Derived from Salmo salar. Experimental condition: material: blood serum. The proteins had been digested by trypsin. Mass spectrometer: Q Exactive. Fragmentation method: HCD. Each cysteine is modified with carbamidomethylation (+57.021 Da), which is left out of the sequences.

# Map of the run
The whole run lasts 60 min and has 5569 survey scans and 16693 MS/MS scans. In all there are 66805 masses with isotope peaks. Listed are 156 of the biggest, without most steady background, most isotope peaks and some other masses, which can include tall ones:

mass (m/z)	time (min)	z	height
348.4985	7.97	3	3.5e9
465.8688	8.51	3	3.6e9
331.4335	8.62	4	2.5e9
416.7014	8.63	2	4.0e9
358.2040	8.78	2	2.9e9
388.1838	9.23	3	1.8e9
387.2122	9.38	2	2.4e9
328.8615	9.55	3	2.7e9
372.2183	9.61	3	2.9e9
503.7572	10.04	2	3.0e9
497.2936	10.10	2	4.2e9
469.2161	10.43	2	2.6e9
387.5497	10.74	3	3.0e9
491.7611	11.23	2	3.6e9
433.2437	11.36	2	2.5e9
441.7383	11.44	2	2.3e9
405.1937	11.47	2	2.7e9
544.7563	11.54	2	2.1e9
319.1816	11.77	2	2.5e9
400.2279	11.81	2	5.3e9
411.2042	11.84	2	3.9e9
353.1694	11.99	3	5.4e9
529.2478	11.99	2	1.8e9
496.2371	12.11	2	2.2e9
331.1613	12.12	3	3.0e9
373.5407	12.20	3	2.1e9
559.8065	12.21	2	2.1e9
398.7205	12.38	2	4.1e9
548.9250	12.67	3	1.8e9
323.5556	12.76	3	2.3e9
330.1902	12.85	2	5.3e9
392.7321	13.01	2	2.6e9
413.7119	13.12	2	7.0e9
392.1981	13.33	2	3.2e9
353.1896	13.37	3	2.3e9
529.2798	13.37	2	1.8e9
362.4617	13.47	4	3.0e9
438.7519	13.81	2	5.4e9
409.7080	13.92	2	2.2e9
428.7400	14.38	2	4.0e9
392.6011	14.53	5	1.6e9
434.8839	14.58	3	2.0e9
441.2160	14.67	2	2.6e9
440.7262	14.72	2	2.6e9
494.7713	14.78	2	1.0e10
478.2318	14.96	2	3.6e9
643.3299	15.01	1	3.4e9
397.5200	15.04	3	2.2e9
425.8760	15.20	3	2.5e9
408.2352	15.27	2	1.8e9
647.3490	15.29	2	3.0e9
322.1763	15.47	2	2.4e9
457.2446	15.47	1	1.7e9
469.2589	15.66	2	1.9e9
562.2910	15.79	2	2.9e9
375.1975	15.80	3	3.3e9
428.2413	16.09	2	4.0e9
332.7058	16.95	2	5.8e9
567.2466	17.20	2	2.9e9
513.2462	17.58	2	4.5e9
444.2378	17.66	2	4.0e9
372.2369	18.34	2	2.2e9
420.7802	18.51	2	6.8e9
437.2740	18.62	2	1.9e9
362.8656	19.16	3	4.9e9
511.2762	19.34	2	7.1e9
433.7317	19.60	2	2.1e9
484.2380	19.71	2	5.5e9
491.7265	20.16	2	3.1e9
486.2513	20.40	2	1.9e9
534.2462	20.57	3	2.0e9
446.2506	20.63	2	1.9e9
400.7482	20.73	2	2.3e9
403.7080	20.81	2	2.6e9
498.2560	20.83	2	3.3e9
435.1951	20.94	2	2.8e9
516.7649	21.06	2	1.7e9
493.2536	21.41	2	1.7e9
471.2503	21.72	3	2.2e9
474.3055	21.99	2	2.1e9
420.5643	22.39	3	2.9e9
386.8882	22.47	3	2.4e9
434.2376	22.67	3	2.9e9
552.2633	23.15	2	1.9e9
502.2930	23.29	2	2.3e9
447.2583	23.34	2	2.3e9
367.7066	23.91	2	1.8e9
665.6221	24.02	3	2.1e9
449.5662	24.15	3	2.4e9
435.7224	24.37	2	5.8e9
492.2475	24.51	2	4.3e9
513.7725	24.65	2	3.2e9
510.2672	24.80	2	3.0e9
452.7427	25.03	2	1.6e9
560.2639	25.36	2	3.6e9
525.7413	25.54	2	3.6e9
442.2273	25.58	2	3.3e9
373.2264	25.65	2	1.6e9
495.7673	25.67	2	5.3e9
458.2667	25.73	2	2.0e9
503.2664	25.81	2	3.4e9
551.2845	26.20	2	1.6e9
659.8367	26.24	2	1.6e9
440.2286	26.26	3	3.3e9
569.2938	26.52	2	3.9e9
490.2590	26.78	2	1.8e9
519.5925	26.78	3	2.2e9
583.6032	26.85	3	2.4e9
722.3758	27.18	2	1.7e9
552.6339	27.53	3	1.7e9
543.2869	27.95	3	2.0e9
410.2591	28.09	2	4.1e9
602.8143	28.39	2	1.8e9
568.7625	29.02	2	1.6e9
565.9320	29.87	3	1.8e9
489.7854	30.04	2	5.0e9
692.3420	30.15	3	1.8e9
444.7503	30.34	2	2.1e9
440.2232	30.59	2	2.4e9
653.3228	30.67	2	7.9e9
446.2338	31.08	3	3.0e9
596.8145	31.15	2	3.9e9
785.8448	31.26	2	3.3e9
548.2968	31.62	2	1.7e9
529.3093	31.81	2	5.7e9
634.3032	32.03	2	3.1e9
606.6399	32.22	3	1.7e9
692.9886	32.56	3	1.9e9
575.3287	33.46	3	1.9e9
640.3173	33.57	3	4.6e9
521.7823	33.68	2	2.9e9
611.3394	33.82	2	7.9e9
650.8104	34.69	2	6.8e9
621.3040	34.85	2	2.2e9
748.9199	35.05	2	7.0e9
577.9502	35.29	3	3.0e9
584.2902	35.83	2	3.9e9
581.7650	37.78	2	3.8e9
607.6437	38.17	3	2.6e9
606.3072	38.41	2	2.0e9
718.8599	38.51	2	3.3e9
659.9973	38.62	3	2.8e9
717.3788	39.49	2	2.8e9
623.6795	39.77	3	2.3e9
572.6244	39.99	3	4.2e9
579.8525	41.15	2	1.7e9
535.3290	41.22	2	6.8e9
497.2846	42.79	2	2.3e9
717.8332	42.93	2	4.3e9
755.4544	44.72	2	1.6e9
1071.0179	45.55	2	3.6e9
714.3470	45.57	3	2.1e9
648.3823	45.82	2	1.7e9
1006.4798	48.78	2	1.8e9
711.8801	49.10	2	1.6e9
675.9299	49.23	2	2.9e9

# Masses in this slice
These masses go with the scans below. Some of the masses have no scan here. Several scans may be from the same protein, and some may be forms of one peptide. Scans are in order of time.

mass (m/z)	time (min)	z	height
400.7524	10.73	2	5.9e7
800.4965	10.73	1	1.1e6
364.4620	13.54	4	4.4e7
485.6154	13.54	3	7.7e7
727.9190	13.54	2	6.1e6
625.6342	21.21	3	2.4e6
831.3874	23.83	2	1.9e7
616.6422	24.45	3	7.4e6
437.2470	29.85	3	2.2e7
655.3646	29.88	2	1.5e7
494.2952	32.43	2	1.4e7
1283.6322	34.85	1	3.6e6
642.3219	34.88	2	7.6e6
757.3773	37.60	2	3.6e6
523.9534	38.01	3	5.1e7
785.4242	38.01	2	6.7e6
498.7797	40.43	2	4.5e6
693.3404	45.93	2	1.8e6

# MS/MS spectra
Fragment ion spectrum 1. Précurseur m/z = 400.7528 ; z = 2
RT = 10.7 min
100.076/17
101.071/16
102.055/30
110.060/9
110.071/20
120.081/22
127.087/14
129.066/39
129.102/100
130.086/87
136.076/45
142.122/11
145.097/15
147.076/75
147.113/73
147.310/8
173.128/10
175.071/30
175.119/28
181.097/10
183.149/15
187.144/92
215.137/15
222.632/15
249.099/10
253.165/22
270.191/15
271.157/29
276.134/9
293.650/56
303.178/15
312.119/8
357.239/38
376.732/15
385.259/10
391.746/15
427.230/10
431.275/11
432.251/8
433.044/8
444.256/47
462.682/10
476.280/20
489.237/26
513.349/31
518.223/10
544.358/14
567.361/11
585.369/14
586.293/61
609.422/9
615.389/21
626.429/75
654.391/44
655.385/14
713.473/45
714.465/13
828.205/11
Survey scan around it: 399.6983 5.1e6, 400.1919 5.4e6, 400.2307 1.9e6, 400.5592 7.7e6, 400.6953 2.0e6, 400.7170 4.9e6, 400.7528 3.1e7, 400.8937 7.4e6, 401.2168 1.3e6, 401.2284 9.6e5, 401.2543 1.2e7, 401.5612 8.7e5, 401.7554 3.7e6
Peptide candidates:
#1 SSLRPLK: 99%
Ion assignments: y1-H2O (129.102); y1-NH3 (130.086); y5 (626.429); a2 (147.076); y1 (147.113); b4 (444.256); b6 (654.391); y6++ (357.239); y4 (513.349); b2 (175.071); b5++ (271.157); p-H2O++ (391.746); b4++ (222.632); b4-NH3 (427.230)

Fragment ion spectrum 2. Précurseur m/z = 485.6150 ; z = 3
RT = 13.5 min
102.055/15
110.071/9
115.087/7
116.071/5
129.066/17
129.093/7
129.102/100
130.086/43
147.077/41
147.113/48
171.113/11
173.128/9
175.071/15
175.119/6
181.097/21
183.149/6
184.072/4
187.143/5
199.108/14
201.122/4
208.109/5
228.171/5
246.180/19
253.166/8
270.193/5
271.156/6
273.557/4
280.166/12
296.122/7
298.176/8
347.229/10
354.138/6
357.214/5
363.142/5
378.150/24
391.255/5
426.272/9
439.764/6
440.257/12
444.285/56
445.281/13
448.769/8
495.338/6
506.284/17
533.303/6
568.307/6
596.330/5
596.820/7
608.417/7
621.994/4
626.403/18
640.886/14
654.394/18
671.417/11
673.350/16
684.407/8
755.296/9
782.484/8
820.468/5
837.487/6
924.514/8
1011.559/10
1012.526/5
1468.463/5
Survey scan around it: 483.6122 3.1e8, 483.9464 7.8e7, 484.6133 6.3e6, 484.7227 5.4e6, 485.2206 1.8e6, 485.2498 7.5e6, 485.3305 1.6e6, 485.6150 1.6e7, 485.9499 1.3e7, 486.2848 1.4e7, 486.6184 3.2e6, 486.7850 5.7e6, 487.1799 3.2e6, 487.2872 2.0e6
Compared with scan 1, this peptide measures about 654.33 Da heavier. The peaks in common include that scan's b2, b5++, b6 and y1. Shifted by that mass, divided by the ion's charge: that scan's y6++ to 684.407 (y12++ here).
Peptide candidates:
#1 SSLRPLKNDPTVK: 99%
Ion assignments: y1-H2O (129.102); y4 (444.285); y1 (147.113); y1-NH3 (130.086); a2 (147.077); internal-PT-H2O (181.097); y2 (246.180); b6 (654.394); b9++ (506.284); y6 (673.350); b2 (175.071); internal-PT (199.108); y11++ (640.886); b8-NH3++ (440.257); internal-PTV-H2O (280.166); internal-PT-CO (171.113); b9 (1011.559); y3 (347.229); y4-H2O (426.272); internal-SL-CO (173.128); b8++ (448.769); y12++ (684.407); b7 (782.484); internal-PTV (298.176); b11-NH3++ (596.820); b8-H2O++ (439.764); internal-RPLK (495.338); internal-PLKND (568.307); b5++ (271.156); b11-H2O++ (596.330); internal-LR (270.193); y2-H2O (228.171); internal-SL (201.122)

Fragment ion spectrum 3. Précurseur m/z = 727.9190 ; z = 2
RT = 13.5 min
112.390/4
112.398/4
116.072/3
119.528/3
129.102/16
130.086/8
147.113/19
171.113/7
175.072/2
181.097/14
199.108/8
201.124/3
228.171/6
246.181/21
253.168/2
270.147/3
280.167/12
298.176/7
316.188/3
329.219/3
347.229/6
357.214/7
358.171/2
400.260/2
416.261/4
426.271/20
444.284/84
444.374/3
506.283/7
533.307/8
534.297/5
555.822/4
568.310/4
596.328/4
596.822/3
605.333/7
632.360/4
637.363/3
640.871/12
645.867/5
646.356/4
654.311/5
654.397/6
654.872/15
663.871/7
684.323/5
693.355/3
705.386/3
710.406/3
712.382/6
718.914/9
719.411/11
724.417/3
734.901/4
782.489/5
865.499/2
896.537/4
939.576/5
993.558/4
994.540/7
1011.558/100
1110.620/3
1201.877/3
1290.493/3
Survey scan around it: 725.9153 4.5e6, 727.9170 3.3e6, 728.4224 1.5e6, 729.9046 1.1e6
The same neutral mass as scan 2, at another charge and at about the same time. Shared peaks include scan 2's b6, b7, b9, b9++, y1, y2, y3 and y4.
Peptide candidates:
#1 SSLRPLKNDPTVK: 99%
Ion assignments: b9 (1011.558); y4 (444.284); y2 (246.181); y4-H2O (426.271); y1 (147.113); y1-H2O (129.102); b12++ (654.872); internal-PT-H2O (181.097); internal-PTV-H2O (280.167); p-NH3++ (719.411); p-H2O++ (718.914); y1-NH3 (130.086); internal-PT (199.108); b9++ (506.283); internal-PTV (298.176); internal-PT-CO (171.113); b11++ (605.333); b9-NH3 (994.540); y3 (347.229); y2-H2O (228.171); b6 (654.397); b7 (782.489); b12-H2O++ (645.867); b12-NH3++ (646.356); b11-H2O++ (596.328); b8 (896.537); internal-PLKND (568.310); y3-H2O (329.219); b6-NH3 (637.363); b3-H2O (270.147); internal-SL (201.124); b11-NH3++ (596.822); internal-KND (358.171); b2 (175.072)

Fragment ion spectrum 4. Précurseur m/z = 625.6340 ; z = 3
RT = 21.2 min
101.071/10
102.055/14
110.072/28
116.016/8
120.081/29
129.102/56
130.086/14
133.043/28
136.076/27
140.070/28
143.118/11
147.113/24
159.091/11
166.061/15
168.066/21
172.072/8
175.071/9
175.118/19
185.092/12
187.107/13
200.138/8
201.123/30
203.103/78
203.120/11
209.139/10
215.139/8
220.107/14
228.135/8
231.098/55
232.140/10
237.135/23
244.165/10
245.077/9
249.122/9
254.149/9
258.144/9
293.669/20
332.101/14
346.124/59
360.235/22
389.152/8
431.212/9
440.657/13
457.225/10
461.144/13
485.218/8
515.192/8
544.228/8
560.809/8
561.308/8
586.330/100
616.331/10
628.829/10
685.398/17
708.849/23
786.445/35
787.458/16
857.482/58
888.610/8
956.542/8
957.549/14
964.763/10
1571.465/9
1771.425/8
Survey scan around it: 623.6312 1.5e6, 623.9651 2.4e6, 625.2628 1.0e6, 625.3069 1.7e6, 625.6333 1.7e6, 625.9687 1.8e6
Peptide candidates:
#1 TEDLCGNEVATVPEKGR: 99%
Ion assignments: y5 (586.330); a2 (203.103); b3 (346.124); y8 (857.482); b2 (231.098); y7 (786.445); internal-TV (201.123); imm. C(cam) (133.043); y13++ (708.849); y3 (360.235); y5++ (293.669); y1 (175.118); y6 (685.398); internal-CGN (332.101); imm. E (102.055); internal-CGNE (461.144); y12++ (628.829); y2 (232.140); internal-EK (258.144); internal-ED (245.077); y9 (956.542); internal-GN (172.072)

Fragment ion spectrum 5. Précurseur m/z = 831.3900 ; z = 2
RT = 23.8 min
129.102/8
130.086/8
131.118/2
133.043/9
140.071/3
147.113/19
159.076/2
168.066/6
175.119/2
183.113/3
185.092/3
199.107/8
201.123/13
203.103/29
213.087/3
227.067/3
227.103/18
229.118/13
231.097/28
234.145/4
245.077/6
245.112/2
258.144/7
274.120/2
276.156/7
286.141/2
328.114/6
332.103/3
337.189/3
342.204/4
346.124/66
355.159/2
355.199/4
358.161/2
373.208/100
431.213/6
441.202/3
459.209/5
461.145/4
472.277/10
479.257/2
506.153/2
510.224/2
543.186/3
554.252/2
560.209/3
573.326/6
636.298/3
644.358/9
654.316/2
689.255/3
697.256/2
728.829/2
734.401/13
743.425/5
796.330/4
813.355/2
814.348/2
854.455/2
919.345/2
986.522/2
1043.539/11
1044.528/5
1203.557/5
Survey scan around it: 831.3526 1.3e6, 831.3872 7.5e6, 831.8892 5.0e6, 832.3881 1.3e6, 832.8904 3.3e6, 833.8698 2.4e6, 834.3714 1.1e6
Compared with scan 4, the neutral mass is about 213.11 Da lighter. The peaks in common include that scan's b2 and b3. Moved by the same mass: scan 4's y5 to 373.208 (y3 here), y6 to 472.277 (y4 here), y7 to 573.326 (y5 here), y8 to 644.358 (y6 here), y9 to 743.425 (y7 here).
Peptide candidates:
#1 TEDLCGNEVATVPEK: 99%
Ion assignments: y3 (373.208); b3 (346.124); a2 (203.103); b2 (231.097); y1 (147.113); internal-PE (227.103); internal-TV (201.123); internal-DL (229.118); y10 (1043.539); y4 (472.277); imm. C(cam) (133.043); y6 (644.358); y1-H2O (129.102); internal-PE-CO (199.107); y1-NH3 (130.086); y2 (276.156); y2-H2O (258.144); b3-H2O (328.114); internal-ED (245.077); y5 (573.326); a4 (431.213); y7 (743.425); y11 (1203.557); b4 (459.209); y3-H2O (355.199); internal-CGNE (461.145); internal-CGN (332.103); b4-H2O (441.202); internal-ED-H2O (227.067); internal-TV-H2O (183.113); b2-H2O (213.087); b8 (919.345); y8-H2O (854.455); internal-EDL (358.161); y9 (986.522); internal-LC (274.120)

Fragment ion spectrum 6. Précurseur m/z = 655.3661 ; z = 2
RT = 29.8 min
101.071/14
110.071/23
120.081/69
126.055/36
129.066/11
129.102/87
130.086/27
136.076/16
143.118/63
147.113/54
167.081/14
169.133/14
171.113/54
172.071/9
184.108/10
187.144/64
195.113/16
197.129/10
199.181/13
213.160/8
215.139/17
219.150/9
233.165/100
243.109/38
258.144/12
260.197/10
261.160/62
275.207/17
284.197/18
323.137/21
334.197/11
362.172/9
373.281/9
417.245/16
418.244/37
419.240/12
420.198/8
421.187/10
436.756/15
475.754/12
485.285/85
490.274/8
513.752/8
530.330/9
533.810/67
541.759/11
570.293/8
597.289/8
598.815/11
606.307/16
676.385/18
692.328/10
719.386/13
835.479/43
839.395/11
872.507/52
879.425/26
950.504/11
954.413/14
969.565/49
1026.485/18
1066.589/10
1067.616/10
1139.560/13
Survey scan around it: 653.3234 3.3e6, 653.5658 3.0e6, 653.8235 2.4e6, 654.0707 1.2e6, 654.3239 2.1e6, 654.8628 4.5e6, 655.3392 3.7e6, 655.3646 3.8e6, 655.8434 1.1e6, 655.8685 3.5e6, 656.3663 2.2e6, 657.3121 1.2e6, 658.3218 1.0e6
Peptide candidates:
#1 IFVDPAHIAQAK: 98%
Ion assignments: a2 (233.165); y1-H2O (129.102); imm. F (120.081); b2 (261.160); y1 (147.113); y8 (835.479); y8++ (418.244); y1-NH3 (130.086); imm. H (110.071); y4 (417.245); imm. Q (101.071); y9++ (475.754); internal-PAHI (419.240); y6++ (334.197); y9 (950.504); internal-FVD (362.172); y5 (530.330); internal-PAHIA (490.274)
Probable co-eluting peptide: AGNPPPVTSDLLK/2 at m/z 654.86, with b2 (129.066); b3 (243.109); y2 (260.197); y3 (373.281); y6 (676.385); y8 (872.507); y9 (969.565)

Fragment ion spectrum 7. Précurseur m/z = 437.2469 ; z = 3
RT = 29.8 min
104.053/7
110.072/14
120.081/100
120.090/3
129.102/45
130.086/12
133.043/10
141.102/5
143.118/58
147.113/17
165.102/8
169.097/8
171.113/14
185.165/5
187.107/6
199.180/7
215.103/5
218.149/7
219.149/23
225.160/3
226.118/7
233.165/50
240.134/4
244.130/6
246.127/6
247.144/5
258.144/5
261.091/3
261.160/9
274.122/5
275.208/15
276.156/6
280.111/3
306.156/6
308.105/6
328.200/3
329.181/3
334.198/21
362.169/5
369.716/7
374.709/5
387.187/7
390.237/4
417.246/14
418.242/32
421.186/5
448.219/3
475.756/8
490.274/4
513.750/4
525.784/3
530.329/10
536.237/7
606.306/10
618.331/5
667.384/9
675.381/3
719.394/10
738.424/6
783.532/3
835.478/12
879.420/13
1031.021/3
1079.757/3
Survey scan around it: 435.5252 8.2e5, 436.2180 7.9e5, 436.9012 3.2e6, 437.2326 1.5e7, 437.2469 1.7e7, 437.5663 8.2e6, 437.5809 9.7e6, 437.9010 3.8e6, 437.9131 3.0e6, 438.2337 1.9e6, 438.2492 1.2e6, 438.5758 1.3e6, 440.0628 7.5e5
The same neutral mass as scan 6, in a different charge state and at about the same time. The peaks in common include that scan's b2, y1, y4, y5, y6++, y8, y8++ and y9++.
Peptide candidates:
#1 IFVDPAHIAQAK: 99%
Ion assignments: imm. F (120.081); a2 (233.165); y1-H2O (129.102); y8++ (418.242); internal-FV-CO (219.149); y6++ (334.198); y1 (147.113); imm. H (110.072); y4 (417.246); y1-NH3 (130.086); y8 (835.478); y5 (530.329); b2 (261.160); y6 (667.384); internal-PA (169.097); y9++ (475.756); y2 (218.149); y7++ (369.716); y7 (738.424); internal-PAH (306.156); internal-VD-CO (187.107); internal-DPAH (421.186); internal-FV (247.144); internal-FVD (362.169); internal-VD (215.103); internal-PA-CO (141.102); internal-PAHIAQ (618.331); internal-PAHIA (490.274); y3-NH3 (329.181); y3-H2O (328.200)

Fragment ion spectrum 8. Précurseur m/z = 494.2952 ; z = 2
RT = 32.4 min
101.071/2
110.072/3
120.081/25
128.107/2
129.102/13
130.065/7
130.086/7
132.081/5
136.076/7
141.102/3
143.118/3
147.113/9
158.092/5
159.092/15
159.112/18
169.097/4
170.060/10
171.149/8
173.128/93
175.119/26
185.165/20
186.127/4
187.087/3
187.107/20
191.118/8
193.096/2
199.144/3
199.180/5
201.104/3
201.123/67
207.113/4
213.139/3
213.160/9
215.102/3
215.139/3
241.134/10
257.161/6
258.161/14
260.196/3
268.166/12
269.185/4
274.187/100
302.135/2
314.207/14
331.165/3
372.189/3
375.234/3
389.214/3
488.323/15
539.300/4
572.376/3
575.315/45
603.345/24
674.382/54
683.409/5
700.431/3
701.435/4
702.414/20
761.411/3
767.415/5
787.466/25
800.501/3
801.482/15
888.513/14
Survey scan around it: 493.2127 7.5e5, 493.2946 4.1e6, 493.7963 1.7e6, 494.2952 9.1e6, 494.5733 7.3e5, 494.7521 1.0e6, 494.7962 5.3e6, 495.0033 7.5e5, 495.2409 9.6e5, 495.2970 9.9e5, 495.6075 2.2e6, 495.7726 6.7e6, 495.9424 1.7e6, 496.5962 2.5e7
Peptide candidates:
#1 SLIVSVDVR: 99%
Ion assignments: y2 (274.187); a2 (173.128); b2 (201.123); y6 (674.382); y5 (575.315); y1 (175.119); y7 (787.466); internal-VS (187.107); internal-IV-CO (185.165); internal-VS-CO (159.112); b3 (314.207); internal-IV (213.160); y2-NH3 (257.161); y1-NH3 (158.092); internal-VS-H2O (169.097); y3 (389.214); internal-VD (215.102); y3-NH3 (372.189); internal-SVD (302.135)

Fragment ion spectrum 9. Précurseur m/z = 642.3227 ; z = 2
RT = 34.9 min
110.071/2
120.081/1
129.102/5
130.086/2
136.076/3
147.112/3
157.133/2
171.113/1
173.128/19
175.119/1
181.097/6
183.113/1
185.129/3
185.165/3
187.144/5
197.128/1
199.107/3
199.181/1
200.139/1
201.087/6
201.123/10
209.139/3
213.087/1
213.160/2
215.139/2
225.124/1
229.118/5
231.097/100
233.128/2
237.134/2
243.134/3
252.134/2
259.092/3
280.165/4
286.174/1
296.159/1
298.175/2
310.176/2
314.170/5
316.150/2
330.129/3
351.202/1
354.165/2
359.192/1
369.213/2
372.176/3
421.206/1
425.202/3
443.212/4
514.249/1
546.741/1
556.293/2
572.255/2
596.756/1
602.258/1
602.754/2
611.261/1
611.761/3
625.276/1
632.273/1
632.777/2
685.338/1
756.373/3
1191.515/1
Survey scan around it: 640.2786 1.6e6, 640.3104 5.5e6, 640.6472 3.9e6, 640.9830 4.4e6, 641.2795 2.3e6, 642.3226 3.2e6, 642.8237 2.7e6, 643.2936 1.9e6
Peptide candidates:
#1 LAEELEAPTVPD: 99%
Ion assignments: y2 (231.097); internal-TV-CO (173.128); internal-TV (201.123); internal-AE (201.087); internal-PT-H2O (181.097); b3 (314.170); b4 (443.212); internal-PTV-H2O (280.165); b2 (185.129); internal-EL (243.134); internal-PT (199.107); internal-AEE (330.129); internal-EE (259.092); internal-EEL (372.176); b7 (756.373); b4-H2O (425.202); b5 (556.293); internal-EEL-H2O (354.165); internal-PTV (298.175); internal-EL-CO (215.139); internal-APTV (369.213); a2 (157.133); b6 (685.338); a3 (286.174); internal-TV-H2O (183.113); y2-H2O (213.087); internal-EL-H2O (225.124); b3-H2O (296.159); internal-VP (197.128); internal-PT-CO (171.113)

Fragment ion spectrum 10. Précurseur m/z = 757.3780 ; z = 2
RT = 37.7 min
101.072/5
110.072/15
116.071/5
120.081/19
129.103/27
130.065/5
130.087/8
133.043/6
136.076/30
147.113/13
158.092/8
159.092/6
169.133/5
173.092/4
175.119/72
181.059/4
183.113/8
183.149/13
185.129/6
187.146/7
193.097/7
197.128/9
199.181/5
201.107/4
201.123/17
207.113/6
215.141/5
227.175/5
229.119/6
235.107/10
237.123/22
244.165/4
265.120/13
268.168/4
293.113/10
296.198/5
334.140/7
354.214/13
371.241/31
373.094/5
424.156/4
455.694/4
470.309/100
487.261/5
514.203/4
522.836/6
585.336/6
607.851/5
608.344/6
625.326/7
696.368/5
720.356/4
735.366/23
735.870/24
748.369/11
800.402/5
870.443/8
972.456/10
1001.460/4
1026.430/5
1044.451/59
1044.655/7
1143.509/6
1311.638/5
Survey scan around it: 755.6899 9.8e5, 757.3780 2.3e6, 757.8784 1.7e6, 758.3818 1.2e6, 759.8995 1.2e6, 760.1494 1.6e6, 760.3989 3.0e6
Peptide candidates:
#1 TYSLAIEEDVPVR and a sodium ion in place of a proton (+21.982 Da), position not fixed by the fragments: 40%
Ion assignments: y4 (470.309); y1 (175.119); b9 (1044.451); y3 (371.241); imm. Y (136.076); a2 (237.123); internal-SL (201.123); b2 (265.120); y3-NH3 (354.214); p-H2O++ (748.369); internal-VP (197.128); y1-NH3 (158.092); internal-SL-H2O (183.113); y11++ (625.326); b3-H2O (334.140); y5 (585.336); b10 (1143.509); internal-LA (185.129); internal-VP-CO (169.133); y6-H2O (696.368); internal-VPV (296.198)

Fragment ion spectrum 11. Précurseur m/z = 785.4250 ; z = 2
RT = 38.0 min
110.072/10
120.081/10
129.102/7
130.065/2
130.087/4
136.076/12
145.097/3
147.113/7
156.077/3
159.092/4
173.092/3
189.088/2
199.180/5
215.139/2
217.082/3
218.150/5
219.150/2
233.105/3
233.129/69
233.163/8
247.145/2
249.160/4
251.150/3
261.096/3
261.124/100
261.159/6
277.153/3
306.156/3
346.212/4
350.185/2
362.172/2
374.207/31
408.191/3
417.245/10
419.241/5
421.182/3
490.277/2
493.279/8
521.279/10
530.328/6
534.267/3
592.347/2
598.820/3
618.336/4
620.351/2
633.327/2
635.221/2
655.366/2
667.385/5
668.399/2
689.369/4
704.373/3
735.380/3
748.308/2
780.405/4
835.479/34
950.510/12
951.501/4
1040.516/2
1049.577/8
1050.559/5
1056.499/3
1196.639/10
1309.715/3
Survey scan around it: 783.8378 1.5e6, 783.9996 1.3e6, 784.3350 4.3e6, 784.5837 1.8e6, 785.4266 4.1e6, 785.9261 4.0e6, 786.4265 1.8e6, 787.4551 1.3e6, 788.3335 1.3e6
Against scan 7, this peptide measures about 260.12 Da heavier. Shared peaks include that scan's y1, y2, y4, y5, y6 and y8. Moved by the same mass: that scan's b2 to 521.279 (b4 here).
Peptide candidates:
#1 PYIFVDPAHIAQAK: 99%
Ion assignments: b2 (261.124); a2 (233.129); y8 (835.479); b3 (374.207); y9 (950.510); imm. Y (136.076); y11 (1196.639); imm. H (110.072); y4 (417.245); b4 (521.279); imm. F (120.081); y10 (1049.577); internal-IF-CO (233.163); a4 (493.279); y1 (147.113); y1-H2O (129.102); y5 (530.328); internal-IF (261.159); y2 (218.150); y6 (667.385); internal-PAHI (419.241); y1-NH3 (130.087); internal-PAHIAQ (618.336); internal-YI-CO (249.160); y3 (346.212); internal-PAH (306.156); internal-YI (277.153); y11++ (598.820); internal-HI (251.150); b6 (735.380); y12 (1309.715); internal-DPAH (421.182); internal-FV (247.145); a5 (592.347); internal-PAHIA (490.277); internal-FVD (362.172); internal-FV-CO (219.150); b9 (1040.516); y12++ (655.366); b5 (620.351)

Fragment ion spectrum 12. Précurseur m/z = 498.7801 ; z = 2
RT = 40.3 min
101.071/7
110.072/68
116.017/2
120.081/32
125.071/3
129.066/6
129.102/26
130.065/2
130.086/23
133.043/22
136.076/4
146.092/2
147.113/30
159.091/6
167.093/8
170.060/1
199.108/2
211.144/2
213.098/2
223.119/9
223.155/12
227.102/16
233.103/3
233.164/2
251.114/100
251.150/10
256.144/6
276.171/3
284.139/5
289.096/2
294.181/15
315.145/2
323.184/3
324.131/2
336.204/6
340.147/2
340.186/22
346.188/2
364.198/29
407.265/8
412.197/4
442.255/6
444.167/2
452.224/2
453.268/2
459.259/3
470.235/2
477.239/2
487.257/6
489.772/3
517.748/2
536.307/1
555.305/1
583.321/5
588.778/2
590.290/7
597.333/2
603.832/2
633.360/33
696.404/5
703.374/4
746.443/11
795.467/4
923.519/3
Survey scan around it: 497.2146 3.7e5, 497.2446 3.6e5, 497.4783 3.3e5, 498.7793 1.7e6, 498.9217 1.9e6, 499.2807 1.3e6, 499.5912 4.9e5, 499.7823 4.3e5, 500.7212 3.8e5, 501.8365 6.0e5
Peptide candidates:
#1 (+42.01)-AHLPELFK: 99%
Ion assignments: b2 (251.114); imm. H (110.072); y5 (633.360); imm. F (120.081); y1 (147.113); b3 (364.198); y1-H2O (129.102); y1-NH3 (130.086); internal-LPE (340.186); internal-PE (227.102); y2 (294.181); internal-HL-CO (223.155); y6 (746.443); internal-HL (251.150); a2 (223.119); y3 (407.265); b5 (590.290); y7++ (442.255); a3 (336.204); internal-PELF (487.257); b6 (703.374); b2-H2O (233.103); p-H2O++ (489.772); y2-H2O (276.171); internal-PE-CO (199.108); internal-LPEL (453.268); b3-H2O (346.188); internal-LP (211.144); y4 (536.307)

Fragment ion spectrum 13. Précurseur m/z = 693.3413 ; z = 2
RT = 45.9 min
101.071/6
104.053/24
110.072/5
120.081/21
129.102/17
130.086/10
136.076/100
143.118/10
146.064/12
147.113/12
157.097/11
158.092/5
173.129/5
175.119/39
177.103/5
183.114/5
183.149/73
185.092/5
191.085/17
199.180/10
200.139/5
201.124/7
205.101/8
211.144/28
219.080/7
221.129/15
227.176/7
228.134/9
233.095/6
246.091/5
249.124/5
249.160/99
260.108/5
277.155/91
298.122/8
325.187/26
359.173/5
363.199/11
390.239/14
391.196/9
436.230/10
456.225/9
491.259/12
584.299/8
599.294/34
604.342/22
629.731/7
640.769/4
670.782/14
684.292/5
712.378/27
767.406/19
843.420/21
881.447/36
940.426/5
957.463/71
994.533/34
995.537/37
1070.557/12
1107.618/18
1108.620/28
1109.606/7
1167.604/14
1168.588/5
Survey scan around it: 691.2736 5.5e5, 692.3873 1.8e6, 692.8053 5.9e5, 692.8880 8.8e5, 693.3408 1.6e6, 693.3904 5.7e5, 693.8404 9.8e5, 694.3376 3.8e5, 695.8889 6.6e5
Peptide candidates:
#1 MSPINMLYFNR: 99%
Ion assignments: imm. Y (136.076); y7 (957.463); y1 (175.119); y4 (599.294); y5 (712.378); internal-PIN (325.187); imm. M (104.053); imm. F (120.081); y6 (843.420); a2 (191.085); y9 (1167.604); y3 (436.230); internal-PINM (456.225); y9++ (584.299); b3-H2O (298.122); b2 (219.080); y1-NH3 (158.092); internal-INM (359.173)

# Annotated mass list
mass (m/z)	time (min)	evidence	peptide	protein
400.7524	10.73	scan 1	SSLRPLK	Alpha-2-macroglobulin isoform X1 (A0ABM3FAX4)
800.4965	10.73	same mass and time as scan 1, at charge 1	SSLRPLK	Alpha-2-macroglobulin isoform X1 (A0ABM3FAX4)
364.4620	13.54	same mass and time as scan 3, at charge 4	SSLRPLKNDPTVK	Alpha-2-macroglobulin isoform X1 (A0ABM3FAX4)
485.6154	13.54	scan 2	SSLRPLKNDPTVK	Alpha-2-macroglobulin isoform X1 (A0ABM3FAX4)
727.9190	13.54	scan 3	SSLRPLKNDPTVK	Alpha-2-macroglobulin isoform X1 (A0ABM3FAX4)
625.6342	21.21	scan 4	TEDLCGNEVATVPEKGR	Alpha-2-macroglobulin isoform X1 (A0ABM3FAX4)
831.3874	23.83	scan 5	TEDLCGNEVATVPEK	Alpha-2-macroglobulin isoform X1 (A0ABM3FAX4)
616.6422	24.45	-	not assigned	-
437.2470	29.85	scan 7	IFVDPAHIAQAK	Alpha-2-macroglobulin isoform X1 (A0ABM3FAX4)
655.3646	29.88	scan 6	IFVDPAHIAQAK	Alpha-2-macroglobulin isoform X1 (A0ABM3FAX4)
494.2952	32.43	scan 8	SLIVSVDVR	Alpha-2-macroglobulin isoform X1 (A0ABM3FAX4)
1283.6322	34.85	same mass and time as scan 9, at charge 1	LAEELEAPTVPD	Alpha-2-macroglobulin isoform X1 (A0ABM3FAX4)
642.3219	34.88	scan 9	LAEELEAPTVPD	Alpha-2-macroglobulin isoform X1 (A0ABM3FAX4)
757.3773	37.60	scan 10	TYSLAIEEDVPVR with a sodium ion in place of a proton (+21.982 Da) (unlocalised) (only a guess)	Alpha-2-macroglobulin isoform X1 (A0ABM3FAX4), if the peptide is right
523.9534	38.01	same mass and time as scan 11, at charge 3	PYIFVDPAHIAQAK	Alpha-2-macroglobulin isoform X1 (A0ABM3FAX4)
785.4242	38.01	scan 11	PYIFVDPAHIAQAK	Alpha-2-macroglobulin isoform X1 (A0ABM3FAX4)
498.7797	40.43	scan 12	(+42.01)-AHLPELFK	Cytosolic non-specific dipeptidase (A0A1S3PZH2)
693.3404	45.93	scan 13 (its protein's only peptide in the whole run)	MSPINMLYFNR	GDF-8 (rests on one peptide)

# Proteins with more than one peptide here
- Scans 1, 2, 3, 4, 5, 6, 7, 8, 9 and 11: 8 peptides of Alpha-2-macroglobulin isoform X1 (LOC106612540, A0ABM3FAX4). These scans cover residues 670-681, 918-934, 1091-1104, 1379-1387 and 1413-1425 of its 1496 residues. Scan 10 may belong here too.